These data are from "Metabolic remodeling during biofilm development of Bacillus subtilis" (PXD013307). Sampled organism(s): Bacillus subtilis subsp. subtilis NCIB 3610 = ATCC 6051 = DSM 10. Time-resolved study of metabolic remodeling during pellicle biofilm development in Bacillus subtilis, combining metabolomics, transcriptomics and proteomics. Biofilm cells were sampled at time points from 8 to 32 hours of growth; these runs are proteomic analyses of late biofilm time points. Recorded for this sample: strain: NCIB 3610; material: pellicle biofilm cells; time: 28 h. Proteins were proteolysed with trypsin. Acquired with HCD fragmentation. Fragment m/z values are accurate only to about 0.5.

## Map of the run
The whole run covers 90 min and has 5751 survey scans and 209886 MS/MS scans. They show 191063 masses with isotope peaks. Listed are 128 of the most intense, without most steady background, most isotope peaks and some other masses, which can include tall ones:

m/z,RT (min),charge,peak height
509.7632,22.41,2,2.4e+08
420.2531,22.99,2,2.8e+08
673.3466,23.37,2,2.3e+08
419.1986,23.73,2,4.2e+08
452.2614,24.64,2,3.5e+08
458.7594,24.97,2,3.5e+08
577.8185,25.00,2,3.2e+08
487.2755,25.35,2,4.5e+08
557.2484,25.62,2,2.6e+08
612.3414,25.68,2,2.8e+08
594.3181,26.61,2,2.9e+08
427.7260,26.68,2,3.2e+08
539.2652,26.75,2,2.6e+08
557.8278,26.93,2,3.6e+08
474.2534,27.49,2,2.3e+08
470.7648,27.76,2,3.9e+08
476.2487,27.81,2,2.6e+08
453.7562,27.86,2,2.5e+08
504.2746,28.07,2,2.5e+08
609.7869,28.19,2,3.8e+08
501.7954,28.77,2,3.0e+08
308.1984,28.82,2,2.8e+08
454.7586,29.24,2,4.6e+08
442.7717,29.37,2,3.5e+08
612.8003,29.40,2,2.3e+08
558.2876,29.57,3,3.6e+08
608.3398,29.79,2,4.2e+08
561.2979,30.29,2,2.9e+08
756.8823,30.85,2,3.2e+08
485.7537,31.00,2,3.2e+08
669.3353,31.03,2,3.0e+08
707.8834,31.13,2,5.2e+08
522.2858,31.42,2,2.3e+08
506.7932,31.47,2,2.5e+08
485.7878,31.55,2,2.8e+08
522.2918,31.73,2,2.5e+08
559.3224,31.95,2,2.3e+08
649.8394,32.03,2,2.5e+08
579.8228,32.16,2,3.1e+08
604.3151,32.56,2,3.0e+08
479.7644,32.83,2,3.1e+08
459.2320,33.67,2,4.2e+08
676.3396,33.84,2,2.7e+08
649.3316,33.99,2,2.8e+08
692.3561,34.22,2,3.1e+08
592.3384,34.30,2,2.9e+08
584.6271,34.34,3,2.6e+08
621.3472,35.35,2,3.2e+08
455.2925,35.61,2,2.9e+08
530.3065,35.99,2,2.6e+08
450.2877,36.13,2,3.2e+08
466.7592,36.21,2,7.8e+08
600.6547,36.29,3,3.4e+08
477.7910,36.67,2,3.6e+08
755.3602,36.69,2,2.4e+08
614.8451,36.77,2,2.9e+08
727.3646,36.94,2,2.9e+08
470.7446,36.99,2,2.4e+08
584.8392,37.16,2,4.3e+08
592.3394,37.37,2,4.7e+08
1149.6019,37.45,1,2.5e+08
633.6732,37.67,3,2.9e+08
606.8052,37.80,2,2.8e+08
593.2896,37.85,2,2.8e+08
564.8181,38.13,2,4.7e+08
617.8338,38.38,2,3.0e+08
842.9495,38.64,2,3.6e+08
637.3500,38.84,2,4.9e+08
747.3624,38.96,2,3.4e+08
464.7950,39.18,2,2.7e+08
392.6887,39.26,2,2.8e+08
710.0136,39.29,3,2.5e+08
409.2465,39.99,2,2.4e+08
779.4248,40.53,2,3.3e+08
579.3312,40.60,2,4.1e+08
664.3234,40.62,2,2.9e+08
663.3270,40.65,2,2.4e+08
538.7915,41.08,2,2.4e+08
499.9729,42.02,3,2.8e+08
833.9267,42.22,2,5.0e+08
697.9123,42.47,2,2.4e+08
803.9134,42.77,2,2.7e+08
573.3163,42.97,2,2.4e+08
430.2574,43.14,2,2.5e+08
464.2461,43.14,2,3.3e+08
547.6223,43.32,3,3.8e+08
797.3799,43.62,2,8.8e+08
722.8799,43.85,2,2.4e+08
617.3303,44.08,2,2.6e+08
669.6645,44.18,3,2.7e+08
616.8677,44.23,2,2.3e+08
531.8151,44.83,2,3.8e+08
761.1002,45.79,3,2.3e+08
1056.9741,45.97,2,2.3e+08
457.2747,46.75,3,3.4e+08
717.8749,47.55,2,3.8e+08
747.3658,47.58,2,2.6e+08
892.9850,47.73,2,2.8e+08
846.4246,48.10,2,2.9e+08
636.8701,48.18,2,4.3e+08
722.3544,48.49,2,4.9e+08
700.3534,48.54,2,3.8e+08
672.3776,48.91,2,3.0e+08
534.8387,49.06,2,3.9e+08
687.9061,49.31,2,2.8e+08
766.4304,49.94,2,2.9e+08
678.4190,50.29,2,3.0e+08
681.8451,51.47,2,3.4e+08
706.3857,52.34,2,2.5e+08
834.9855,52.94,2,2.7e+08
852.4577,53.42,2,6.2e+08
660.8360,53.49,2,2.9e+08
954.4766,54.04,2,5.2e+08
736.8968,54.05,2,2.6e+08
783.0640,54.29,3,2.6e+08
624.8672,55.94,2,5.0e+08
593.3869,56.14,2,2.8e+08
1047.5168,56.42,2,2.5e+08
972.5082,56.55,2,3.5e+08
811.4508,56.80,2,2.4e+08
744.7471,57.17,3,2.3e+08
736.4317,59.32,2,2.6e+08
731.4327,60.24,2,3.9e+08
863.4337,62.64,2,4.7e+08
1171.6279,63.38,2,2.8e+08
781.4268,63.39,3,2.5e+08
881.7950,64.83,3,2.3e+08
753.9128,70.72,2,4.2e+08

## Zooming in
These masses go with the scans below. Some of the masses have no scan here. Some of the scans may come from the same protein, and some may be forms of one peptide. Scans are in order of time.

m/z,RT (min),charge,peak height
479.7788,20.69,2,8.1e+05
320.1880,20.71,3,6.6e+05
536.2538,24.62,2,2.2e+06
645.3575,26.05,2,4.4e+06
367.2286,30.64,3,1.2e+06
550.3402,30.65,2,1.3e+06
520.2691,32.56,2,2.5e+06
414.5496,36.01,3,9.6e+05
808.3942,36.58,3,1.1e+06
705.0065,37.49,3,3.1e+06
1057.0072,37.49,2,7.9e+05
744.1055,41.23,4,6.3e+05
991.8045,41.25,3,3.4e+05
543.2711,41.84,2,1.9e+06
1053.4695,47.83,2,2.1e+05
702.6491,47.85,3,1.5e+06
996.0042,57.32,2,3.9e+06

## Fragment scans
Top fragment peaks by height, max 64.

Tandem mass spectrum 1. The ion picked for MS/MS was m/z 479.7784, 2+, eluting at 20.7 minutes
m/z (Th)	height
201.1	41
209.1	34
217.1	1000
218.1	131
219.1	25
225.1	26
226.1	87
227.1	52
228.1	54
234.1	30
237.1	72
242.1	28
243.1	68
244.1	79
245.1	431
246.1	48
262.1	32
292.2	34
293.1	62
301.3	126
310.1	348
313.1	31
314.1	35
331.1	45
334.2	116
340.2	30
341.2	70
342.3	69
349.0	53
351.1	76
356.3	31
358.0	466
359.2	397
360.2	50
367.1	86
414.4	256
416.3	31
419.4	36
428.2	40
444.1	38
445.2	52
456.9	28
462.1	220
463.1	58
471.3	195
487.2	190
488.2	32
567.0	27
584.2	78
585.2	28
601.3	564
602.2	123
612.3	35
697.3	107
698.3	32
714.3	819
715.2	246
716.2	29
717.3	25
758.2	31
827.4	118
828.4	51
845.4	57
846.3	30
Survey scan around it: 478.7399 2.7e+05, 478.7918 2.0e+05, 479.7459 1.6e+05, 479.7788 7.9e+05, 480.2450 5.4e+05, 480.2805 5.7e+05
Marked peaks:
  217.1 a2
  245.1 b2
  262.1 y2
  301.3 y5(2+)
  340.2 b3-18
  358.0 y6(2+) or b3
  414.4 y7(2+)
  487.2 y4
  488.2 y4+i
  601.3 y5
  602.2 y5+i
  697.3 b6
  698.3 b6+i
  714.3 y6
  715.2 y6+i
  827.4 y7
  828.4 y7+i
Matches:
  MIINKPSR [98%]

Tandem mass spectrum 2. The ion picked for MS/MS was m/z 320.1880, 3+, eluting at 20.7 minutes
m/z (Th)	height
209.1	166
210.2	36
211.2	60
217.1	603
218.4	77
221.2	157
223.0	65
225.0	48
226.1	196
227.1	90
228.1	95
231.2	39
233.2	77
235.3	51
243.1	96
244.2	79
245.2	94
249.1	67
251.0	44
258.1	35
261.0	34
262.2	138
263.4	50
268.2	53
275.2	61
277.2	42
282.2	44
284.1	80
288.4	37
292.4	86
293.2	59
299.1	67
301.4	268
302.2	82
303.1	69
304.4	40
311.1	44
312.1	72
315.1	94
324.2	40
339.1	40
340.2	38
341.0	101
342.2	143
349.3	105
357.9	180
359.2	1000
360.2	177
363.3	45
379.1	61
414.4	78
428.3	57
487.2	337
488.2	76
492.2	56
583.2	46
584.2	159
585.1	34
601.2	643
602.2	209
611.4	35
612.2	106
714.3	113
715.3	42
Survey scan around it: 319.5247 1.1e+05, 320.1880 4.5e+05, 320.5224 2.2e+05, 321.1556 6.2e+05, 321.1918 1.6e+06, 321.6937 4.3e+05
Same neutral mass as scan 1, in a different charge state and at about the same time. The peaks in common include scan 1's b2, y2, y4, y5, y5(2+) and y6.
Marked peaks:
  217.1 a2
  245.2 b2
  262.2 y2
  301.4 y5(2+)
  342.2 y3-17
  357.9 y6(2+)
  359.2 y3
  360.2 y3+i
  487.2 y4
  488.2 y4+i
  601.2 y5
  602.2 y5+i
  714.3 y6
  715.3 y6+i
Matches:
  MIINKPSR [99%]

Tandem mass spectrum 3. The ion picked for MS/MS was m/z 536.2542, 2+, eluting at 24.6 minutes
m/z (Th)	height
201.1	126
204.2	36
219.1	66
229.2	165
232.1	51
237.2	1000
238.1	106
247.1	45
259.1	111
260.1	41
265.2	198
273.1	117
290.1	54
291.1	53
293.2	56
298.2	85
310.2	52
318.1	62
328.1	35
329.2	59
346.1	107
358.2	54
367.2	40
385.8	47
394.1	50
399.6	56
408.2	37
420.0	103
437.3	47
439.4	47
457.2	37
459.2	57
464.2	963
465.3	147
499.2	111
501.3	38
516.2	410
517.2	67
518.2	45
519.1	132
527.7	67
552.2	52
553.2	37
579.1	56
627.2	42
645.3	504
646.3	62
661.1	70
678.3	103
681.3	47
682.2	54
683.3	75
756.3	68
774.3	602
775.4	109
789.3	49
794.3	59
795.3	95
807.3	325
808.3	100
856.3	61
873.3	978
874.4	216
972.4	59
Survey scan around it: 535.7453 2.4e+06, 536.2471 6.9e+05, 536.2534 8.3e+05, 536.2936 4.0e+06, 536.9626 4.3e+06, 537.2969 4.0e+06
Marked peaks:
  237.2 a2
  247.1 b2-18
  265.2 b2
  293.2 y2-17
  310.2 y2
  367.2 y3
  394.1 b3
  464.2 y4
  465.3 y4+i
  579.1 y5
  678.3 y6
  789.3 y7-18
  807.3 y7
  808.3 y7+i
Matches:
  TYEVDPGYK [99%]

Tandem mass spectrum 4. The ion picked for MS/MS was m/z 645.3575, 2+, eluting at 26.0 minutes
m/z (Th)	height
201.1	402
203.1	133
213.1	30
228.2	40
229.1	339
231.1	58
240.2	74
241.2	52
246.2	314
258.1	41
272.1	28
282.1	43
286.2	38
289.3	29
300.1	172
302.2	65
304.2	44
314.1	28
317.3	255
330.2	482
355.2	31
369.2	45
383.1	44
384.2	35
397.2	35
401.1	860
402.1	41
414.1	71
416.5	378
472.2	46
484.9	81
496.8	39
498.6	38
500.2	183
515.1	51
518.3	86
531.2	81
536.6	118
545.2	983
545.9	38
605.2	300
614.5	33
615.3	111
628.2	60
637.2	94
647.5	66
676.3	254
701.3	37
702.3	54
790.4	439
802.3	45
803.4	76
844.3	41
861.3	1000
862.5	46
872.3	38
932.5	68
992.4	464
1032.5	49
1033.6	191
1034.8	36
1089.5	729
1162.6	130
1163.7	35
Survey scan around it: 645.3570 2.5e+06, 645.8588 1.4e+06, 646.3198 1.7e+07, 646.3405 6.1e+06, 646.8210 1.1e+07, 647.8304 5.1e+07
Marked peaks:
  240.2 b2-18
  258.1 b2
  383.1 y3-18
  397.2 b4-17
  401.1 y3
  402.1 y3+i
  414.1 b4
  500.2 y4
  615.3 y5
  637.2 precursor-17(2+)
  702.3 y6
  790.4 b8
  872.3 b9-17
  1032.5 y10
Matches:
  KEVGSSSDVIIR [85%]

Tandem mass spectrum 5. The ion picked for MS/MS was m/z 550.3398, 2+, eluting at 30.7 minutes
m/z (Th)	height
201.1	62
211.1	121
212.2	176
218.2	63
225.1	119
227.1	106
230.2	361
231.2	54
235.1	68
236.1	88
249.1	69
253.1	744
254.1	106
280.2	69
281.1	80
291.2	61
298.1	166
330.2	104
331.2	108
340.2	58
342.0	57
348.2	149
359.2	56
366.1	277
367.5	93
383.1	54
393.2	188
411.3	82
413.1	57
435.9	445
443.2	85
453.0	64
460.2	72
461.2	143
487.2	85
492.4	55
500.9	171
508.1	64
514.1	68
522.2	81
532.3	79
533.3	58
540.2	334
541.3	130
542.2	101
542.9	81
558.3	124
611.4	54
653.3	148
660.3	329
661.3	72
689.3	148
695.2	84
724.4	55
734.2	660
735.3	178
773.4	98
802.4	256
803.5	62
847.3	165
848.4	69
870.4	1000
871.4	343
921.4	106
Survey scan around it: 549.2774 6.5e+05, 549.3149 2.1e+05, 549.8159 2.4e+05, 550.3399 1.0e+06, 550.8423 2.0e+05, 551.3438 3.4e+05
Marked peaks:
  201.1 y2-17
  212.2 b2-18
  218.2 y2
  230.2 b2
  331.2 y3
  435.9 y8(2+)
  443.2 y4-17
  460.2 y4
  660.3 y6
  661.3 y6+i
  773.4 y7
  870.4 y8
  871.4 y8+i
Matches:
  TKPISLEIAK [99%]

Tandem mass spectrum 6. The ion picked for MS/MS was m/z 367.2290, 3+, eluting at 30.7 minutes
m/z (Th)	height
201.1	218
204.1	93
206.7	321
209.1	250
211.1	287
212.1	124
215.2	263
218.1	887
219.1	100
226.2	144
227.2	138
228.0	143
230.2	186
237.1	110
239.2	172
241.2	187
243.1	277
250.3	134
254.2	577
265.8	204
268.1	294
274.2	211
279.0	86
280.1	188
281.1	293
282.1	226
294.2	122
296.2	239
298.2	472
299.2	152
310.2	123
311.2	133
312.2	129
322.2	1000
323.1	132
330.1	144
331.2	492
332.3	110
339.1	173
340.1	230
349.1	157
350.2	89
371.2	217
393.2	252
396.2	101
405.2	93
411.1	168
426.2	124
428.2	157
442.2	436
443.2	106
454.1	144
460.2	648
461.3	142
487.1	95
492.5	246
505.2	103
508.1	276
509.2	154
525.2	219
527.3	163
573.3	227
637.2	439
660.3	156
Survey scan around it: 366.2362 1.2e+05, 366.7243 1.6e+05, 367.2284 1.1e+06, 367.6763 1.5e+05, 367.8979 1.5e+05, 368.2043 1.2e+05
The same neutral mass as scan 5, in a different charge state and at about the same time. The peaks in common include scan 5's b2, y2, y3, y4 and y6.
Marked peaks:
  218.1 y2
  230.2 b2
  331.2 y3
  442.2 b8(2+)
  460.2 y4
  461.3 y4+i
  527.3 b5
  573.3 y5
  660.3 y6
Matches:
  TKPISLEIAK [99%]

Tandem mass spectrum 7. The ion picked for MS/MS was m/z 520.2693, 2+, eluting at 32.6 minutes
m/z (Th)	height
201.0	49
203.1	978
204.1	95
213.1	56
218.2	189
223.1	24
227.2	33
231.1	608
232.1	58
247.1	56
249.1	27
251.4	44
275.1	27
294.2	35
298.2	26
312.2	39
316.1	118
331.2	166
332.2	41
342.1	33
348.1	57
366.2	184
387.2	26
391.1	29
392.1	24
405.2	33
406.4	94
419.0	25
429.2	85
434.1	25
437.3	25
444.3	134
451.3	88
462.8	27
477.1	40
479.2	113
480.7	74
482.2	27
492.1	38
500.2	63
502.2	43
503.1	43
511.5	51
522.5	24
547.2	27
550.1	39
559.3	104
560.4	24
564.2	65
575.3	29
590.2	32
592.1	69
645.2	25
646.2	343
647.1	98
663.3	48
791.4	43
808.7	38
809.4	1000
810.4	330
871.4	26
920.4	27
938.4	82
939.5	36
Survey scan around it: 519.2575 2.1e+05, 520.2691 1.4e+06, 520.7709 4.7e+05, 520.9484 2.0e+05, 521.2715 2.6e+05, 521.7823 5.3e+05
Marked peaks:
  203.1 a2
  213.1 b2-18
  218.2 y2
  231.1 b2
  331.2 y3
  366.2 a3
  444.3 y4
  559.3 y5
  560.4 y5+i
  646.2 y6
  647.1 y6+i
  791.4 y7-18
  809.4 y7
  810.4 y7+i
  920.4 y8-18
  938.4 y8
  939.5 y8+i
Matches:
  TEYSDLLAK [99%]

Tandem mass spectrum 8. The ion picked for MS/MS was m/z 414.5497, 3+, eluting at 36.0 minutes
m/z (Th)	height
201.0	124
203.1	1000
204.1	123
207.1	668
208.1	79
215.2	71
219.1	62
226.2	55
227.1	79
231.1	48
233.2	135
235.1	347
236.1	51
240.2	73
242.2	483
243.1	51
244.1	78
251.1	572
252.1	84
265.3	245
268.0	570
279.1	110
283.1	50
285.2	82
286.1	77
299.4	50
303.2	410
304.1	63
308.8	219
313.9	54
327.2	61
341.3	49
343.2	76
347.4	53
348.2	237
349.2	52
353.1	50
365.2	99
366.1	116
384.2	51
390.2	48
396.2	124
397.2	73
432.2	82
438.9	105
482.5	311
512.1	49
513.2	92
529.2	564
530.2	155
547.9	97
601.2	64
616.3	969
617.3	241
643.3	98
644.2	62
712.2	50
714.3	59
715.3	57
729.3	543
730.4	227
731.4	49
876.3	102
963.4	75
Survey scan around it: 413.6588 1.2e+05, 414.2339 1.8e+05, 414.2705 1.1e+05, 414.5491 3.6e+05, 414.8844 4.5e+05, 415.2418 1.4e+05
Marked peaks:
  251.1 a2
  265.3 y4(2+)
  279.1 b2
  285.2 y2-18
  303.2 y2
  308.8 y5(2+)
  348.2 b6-18(2+) or b3-18
  365.2 y6(2+)
  366.1 b3
  432.2 y3
  438.9 y7(2+)
  482.5 y8(2+)
  513.2 b4
  529.2 y4
  530.2 y4+i
  547.9 y9(2+)
  616.3 y5
  617.3 y5+i
  729.3 y6
  730.4 y6+i
  876.3 y7
  963.4 y8
Matches:
  FMSFISPEKR [99%]

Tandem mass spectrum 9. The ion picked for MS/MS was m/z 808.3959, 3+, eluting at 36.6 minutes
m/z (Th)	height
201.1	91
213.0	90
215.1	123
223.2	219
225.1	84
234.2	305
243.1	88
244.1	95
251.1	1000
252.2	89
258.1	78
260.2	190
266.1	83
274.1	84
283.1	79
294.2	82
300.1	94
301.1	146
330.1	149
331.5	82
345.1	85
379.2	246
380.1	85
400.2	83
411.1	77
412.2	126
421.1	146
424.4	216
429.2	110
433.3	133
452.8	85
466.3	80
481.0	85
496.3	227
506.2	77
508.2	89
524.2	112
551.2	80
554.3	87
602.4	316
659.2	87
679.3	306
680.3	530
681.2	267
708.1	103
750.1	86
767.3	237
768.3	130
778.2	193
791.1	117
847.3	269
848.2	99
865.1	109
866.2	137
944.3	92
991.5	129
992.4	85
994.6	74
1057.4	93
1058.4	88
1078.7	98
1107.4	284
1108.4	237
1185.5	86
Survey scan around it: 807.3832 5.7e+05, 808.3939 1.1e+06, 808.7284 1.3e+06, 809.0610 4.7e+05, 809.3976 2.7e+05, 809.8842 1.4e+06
Marked peaks:
  223.2 a2
  243.1 y2-17
  251.1 b2
  260.2 y2
  283.1 y4-18(2+)
  379.2 b3
  380.1 b3+i
  433.3 b8(2+)
  452.8 y7(2+)
  466.3 a4
  496.3 y8(2+)
  551.2 b5
  554.3 b10(2+)
  602.4 y10(2+)
  659.2 b12(2+) or y11(2+)
  679.3 b6
  680.3 y5
  681.2 y5+i
  767.3 y6
  768.3 y6+i
  847.3 b8-18
  848.2 b8-18+i
  991.5 y8
  992.4 y8+i
  1107.4 b10
  1108.4 b10+i
  1185.5 y10-18
Matches:
  LHQDGQVSIELPDSHSPC[Carbamidomethyl]YIK [80%]
  LHQNGEVSIELPDSHSPC[Carbamidomethyl]YIK [15%]
Different peptides fit this precursor.

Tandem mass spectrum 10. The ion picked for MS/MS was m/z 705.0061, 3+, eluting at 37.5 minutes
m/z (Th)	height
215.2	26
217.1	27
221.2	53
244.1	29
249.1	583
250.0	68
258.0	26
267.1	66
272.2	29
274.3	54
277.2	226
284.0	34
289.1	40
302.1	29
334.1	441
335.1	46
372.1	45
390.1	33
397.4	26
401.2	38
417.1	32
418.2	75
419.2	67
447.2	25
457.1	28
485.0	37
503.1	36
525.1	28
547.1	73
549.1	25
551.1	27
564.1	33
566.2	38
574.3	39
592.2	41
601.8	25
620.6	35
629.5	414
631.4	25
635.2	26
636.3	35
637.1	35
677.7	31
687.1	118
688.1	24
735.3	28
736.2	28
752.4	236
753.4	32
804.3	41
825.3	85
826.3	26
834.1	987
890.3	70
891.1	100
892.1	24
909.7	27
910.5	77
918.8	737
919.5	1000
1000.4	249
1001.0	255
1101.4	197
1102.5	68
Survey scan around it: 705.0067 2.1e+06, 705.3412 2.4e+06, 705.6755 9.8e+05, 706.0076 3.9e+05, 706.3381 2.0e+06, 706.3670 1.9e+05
Marked peaks:
  249.1 a2
  277.2 b2
  334.1 b3
  418.2 y3
  447.2 b4
  547.1 y4
  629.5 y10(2+)
  687.1 y11(2+)
  752.4 y12(2+)
  804.3 y6
  825.3 y13-17(2+) or y13-18(2+)
  834.1 y13(2+)
  918.8 y15(2+)
  1000.4 y16(2+)
  1101.4 y9
  1102.5 y9+i
Matches:
  IYGIYMDRPLSQEENER [99%]

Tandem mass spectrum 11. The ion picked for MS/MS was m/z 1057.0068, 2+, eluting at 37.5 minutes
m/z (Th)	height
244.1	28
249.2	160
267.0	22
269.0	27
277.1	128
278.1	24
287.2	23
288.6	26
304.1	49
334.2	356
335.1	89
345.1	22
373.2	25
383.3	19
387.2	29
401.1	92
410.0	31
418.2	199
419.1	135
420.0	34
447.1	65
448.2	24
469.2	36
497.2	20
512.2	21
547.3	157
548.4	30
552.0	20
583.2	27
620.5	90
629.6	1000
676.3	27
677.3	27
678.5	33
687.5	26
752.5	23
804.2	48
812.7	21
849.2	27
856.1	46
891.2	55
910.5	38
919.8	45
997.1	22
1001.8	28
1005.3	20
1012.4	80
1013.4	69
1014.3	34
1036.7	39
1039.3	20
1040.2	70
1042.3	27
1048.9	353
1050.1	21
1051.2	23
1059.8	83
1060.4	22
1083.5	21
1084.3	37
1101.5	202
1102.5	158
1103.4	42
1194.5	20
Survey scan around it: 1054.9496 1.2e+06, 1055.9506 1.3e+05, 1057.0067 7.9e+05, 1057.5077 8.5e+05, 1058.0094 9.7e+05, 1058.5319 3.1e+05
Same neutral mass as scan 10, in a different charge state and at about the same time. Shared peaks include that scan's b2, b3, b4, y3, y4, y6, y9 and y10(2+).
Marked peaks:
  249.2 a2
  277.1 b2
  304.1 y2
  334.2 b3
  401.1 y3-17
  418.2 y3
  447.1 b4
  448.2 b4+i
  547.3 y4
  548.4 y4+i
  620.5 y10-18(2+)
  629.6 y10(2+)
  676.3 y5
  804.2 y6
  891.2 y7
  1012.4 b8
  1048.9 precursor-17(2+)
  1083.5 y9-18
  1101.5 y9
  1102.5 y9+i
Matches:
  IYGIYMDRPLSQEENER [99%]

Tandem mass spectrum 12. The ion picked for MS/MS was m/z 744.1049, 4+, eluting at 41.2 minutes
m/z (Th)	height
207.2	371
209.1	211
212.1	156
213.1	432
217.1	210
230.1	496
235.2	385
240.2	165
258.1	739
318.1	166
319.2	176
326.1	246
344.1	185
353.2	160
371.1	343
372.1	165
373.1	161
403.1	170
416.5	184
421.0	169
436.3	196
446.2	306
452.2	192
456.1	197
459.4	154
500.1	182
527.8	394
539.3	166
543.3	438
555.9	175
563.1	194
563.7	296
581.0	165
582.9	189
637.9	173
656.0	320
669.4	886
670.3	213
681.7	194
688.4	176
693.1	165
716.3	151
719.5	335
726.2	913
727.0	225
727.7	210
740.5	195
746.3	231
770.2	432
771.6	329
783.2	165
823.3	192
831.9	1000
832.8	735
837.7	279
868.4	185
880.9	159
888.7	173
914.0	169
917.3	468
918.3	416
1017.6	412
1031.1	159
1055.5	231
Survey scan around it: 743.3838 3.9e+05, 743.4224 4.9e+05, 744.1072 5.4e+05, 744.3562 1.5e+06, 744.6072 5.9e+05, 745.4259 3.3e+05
Marked peaks:
  319.2 y3
  456.1 y4
  527.8 y9(2+)
  543.3 y5
  563.1 y10(2+)
  656.0 y6
  669.4 y12(2+)
  726.2 y13(2+)
  770.2 y7
  783.2 y14(2+)
  831.9 y15(2+)
  888.7 y16(2+)
  917.3 y8
Matches:
  FSTQEYGKPC[Carbamidomethyl]IPDLPDAHFNISHSGR [99%]

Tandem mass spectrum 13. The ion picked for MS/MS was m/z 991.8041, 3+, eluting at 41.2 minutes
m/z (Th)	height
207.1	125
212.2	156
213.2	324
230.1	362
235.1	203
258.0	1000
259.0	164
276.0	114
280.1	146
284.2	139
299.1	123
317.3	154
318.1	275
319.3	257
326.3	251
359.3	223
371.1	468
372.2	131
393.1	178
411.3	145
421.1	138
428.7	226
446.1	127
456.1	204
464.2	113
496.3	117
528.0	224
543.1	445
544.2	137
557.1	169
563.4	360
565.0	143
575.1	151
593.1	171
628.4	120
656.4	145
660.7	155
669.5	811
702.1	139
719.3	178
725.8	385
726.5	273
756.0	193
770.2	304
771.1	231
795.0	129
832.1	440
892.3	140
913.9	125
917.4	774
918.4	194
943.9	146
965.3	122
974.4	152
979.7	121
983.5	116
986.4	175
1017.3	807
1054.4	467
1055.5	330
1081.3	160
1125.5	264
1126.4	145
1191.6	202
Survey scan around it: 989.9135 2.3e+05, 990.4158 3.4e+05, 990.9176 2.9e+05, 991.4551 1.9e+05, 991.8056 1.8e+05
The same neutral mass as scan 12, in a different charge state and at about the same time. Shared peaks include that scan's y4, y5, y7, y8, y10(2+), y12(2+), y13(2+) and y15(2+).
Marked peaks:
  207.1 a2
  235.1 b2
  318.1 b3-18
  446.1 b4-18
  456.1 y4
  464.2 b4
  543.1 y5
  544.2 y5+i
  563.4 y10(2+)
  575.1 b5-18
  593.1 b5
  656.4 y6 or b11(2+)
  669.5 y12(2+)
  725.8 y13(2+)
  770.2 y7
  832.1 y15(2+)
  913.9 y24(3+)
  917.4 y8
  918.4 y8+i
  1017.3 y18(2+)
  1054.4 y9
  1055.5 y9+i
  1081.3 y19(2+)
  1125.5 y10
  1126.4 y10+i
Matches:
  FSTQEYGKPC[Carbamidomethyl]IPDLPDAHFNISHSGR [99%]

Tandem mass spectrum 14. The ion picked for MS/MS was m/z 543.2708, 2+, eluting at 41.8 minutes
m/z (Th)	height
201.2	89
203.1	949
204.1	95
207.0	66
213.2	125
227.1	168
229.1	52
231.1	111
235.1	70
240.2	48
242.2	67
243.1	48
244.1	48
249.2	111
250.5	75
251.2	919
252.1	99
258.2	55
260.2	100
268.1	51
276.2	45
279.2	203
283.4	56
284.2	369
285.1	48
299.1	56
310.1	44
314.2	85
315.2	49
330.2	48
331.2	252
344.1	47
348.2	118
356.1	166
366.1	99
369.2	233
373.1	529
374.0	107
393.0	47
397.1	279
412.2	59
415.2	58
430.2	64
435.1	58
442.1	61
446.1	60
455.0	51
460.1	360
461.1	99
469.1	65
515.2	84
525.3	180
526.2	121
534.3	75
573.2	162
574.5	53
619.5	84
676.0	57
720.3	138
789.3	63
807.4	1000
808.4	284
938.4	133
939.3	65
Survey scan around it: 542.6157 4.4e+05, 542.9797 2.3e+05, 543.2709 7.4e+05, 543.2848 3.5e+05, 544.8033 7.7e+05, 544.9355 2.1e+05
Against scan 8, this peptide measures about 156.10 Da lighter. Recurring here: scan 8's b2 and b3. Moved by the same mass: that scan's y3 to 276.2 (y2 here), y4 to 373.1 (y3 here), y5 to 460.1 (y4 here), y6 to 573.2 (y5 here), y7 to 720.3 (y6 here).
Marked peaks:
  251.2 a2
  276.2 y2
  279.2 b2
  356.1 y3-17
  366.1 b3
  373.1 y3
  374.0 y3+i
  442.1 y4-18
  460.1 y4
  461.1 y4+i
  534.3 precursor-18(2+)
  573.2 y5
  720.3 y6
  789.3 y7-18
  807.4 y7
  808.4 y7+i
  938.4 y8
  939.3 b8
Matches:
  FMSFISPEK [99%]

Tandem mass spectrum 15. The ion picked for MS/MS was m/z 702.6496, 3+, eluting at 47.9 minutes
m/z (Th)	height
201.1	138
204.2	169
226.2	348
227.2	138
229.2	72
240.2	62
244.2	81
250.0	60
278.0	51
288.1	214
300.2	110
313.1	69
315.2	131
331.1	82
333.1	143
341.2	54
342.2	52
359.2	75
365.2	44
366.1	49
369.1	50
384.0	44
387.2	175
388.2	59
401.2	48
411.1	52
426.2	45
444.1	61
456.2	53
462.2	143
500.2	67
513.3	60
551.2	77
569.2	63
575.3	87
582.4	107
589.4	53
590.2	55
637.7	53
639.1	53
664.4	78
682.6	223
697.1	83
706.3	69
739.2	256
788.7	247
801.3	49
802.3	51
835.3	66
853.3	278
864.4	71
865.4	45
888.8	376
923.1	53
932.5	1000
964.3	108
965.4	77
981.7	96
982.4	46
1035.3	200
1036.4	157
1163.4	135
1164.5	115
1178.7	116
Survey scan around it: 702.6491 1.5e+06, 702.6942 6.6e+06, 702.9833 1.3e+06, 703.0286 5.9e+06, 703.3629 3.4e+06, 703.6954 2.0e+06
Marked peaks:
  226.2 b2-18
  244.2 b2
  278.0 y2
  331.1 a3
  341.2 b3-18
  359.2 b3
  365.2 y3
  401.2 y6(2+)
  551.2 y4
  637.7 y9(2+)
  664.4 y5
  964.3 y7
  965.4 y7+i
Matches:
  DKDEQTDYFYHLWSMK [99%]

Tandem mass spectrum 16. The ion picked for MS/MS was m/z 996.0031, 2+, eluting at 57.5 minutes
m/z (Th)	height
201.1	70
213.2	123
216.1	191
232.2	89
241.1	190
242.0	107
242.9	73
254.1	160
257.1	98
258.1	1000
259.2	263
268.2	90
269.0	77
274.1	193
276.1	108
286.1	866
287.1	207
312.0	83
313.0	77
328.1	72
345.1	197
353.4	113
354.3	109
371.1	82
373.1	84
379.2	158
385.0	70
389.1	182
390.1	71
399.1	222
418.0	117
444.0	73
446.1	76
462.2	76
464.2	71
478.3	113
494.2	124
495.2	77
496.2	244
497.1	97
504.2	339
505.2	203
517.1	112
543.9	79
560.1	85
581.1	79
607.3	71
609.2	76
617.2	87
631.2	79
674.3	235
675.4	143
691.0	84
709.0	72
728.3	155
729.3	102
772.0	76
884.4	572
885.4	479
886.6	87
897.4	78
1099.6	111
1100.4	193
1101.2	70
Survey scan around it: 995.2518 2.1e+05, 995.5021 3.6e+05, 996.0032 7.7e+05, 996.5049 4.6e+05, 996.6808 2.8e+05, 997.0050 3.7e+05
Marked peaks:
  258.1 a2
  268.2 b2-18
  276.1 y2
  286.1 b2
  371.1 a3 or y3-18
  389.1 y3
  399.1 b3
  504.2 y4
  617.2 y5
  674.3 y6
  884.4 y8
  1099.6 y10
Matches:
  WVIC[Carbamidomethyl]AFDSQPIGIDIEK [99%]

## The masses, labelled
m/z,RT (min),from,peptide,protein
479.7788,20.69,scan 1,MIINKPSR,pucD
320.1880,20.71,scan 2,MIINKPSR,pucD
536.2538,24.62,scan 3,TYEVDPGYK,sfp (or a close relative)
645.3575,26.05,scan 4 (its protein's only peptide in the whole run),KEVGSSSDVIIR,gerKA (rests on one peptide)
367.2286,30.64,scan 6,TKPISLEIAK,sfp
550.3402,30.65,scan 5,TKPISLEIAK,sfp
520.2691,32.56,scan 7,TEYSDLLAK,sfp
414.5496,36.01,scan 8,FMSFISPEKR,sfp
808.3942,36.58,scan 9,LHQDGQVSIELPDSHSPC[Carbamidomethyl]YIK (uncertain),"sfp, if the peptide is right"
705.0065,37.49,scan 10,IYGIYMDRPLSQEENER,sfp
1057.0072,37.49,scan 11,IYGIYMDRPLSQEENER,sfp
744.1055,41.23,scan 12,FSTQEYGKPC[Carbamidomethyl]IPDLPDAHFNISHSGR,sfp
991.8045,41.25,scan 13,FSTQEYGKPC[Carbamidomethyl]IPDLPDAHFNISHSGR,sfp
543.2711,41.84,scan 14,FMSFISPEK,sfp
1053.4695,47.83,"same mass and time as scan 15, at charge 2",DKDEQTDYFYHLWSMK,sfp
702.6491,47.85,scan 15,DKDEQTDYFYHLWSMK,sfp
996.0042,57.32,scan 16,WVIC[Carbamidomethyl]AFDSQPIGIDIEK,sfp

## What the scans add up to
- Scans 3, 5, 6, 7, 8, 10, 11, 12, 13, 14, 15 and 16: 9 peptides of 4'-phosphopantetheinyl transferase Sfp (sfp, P39135). These scans cover residues 3-29, 68-120, 126-150 and 193-201 of its 224 residues. 1 of the peptides could also come from a close relative. Scan 9 may belong here too.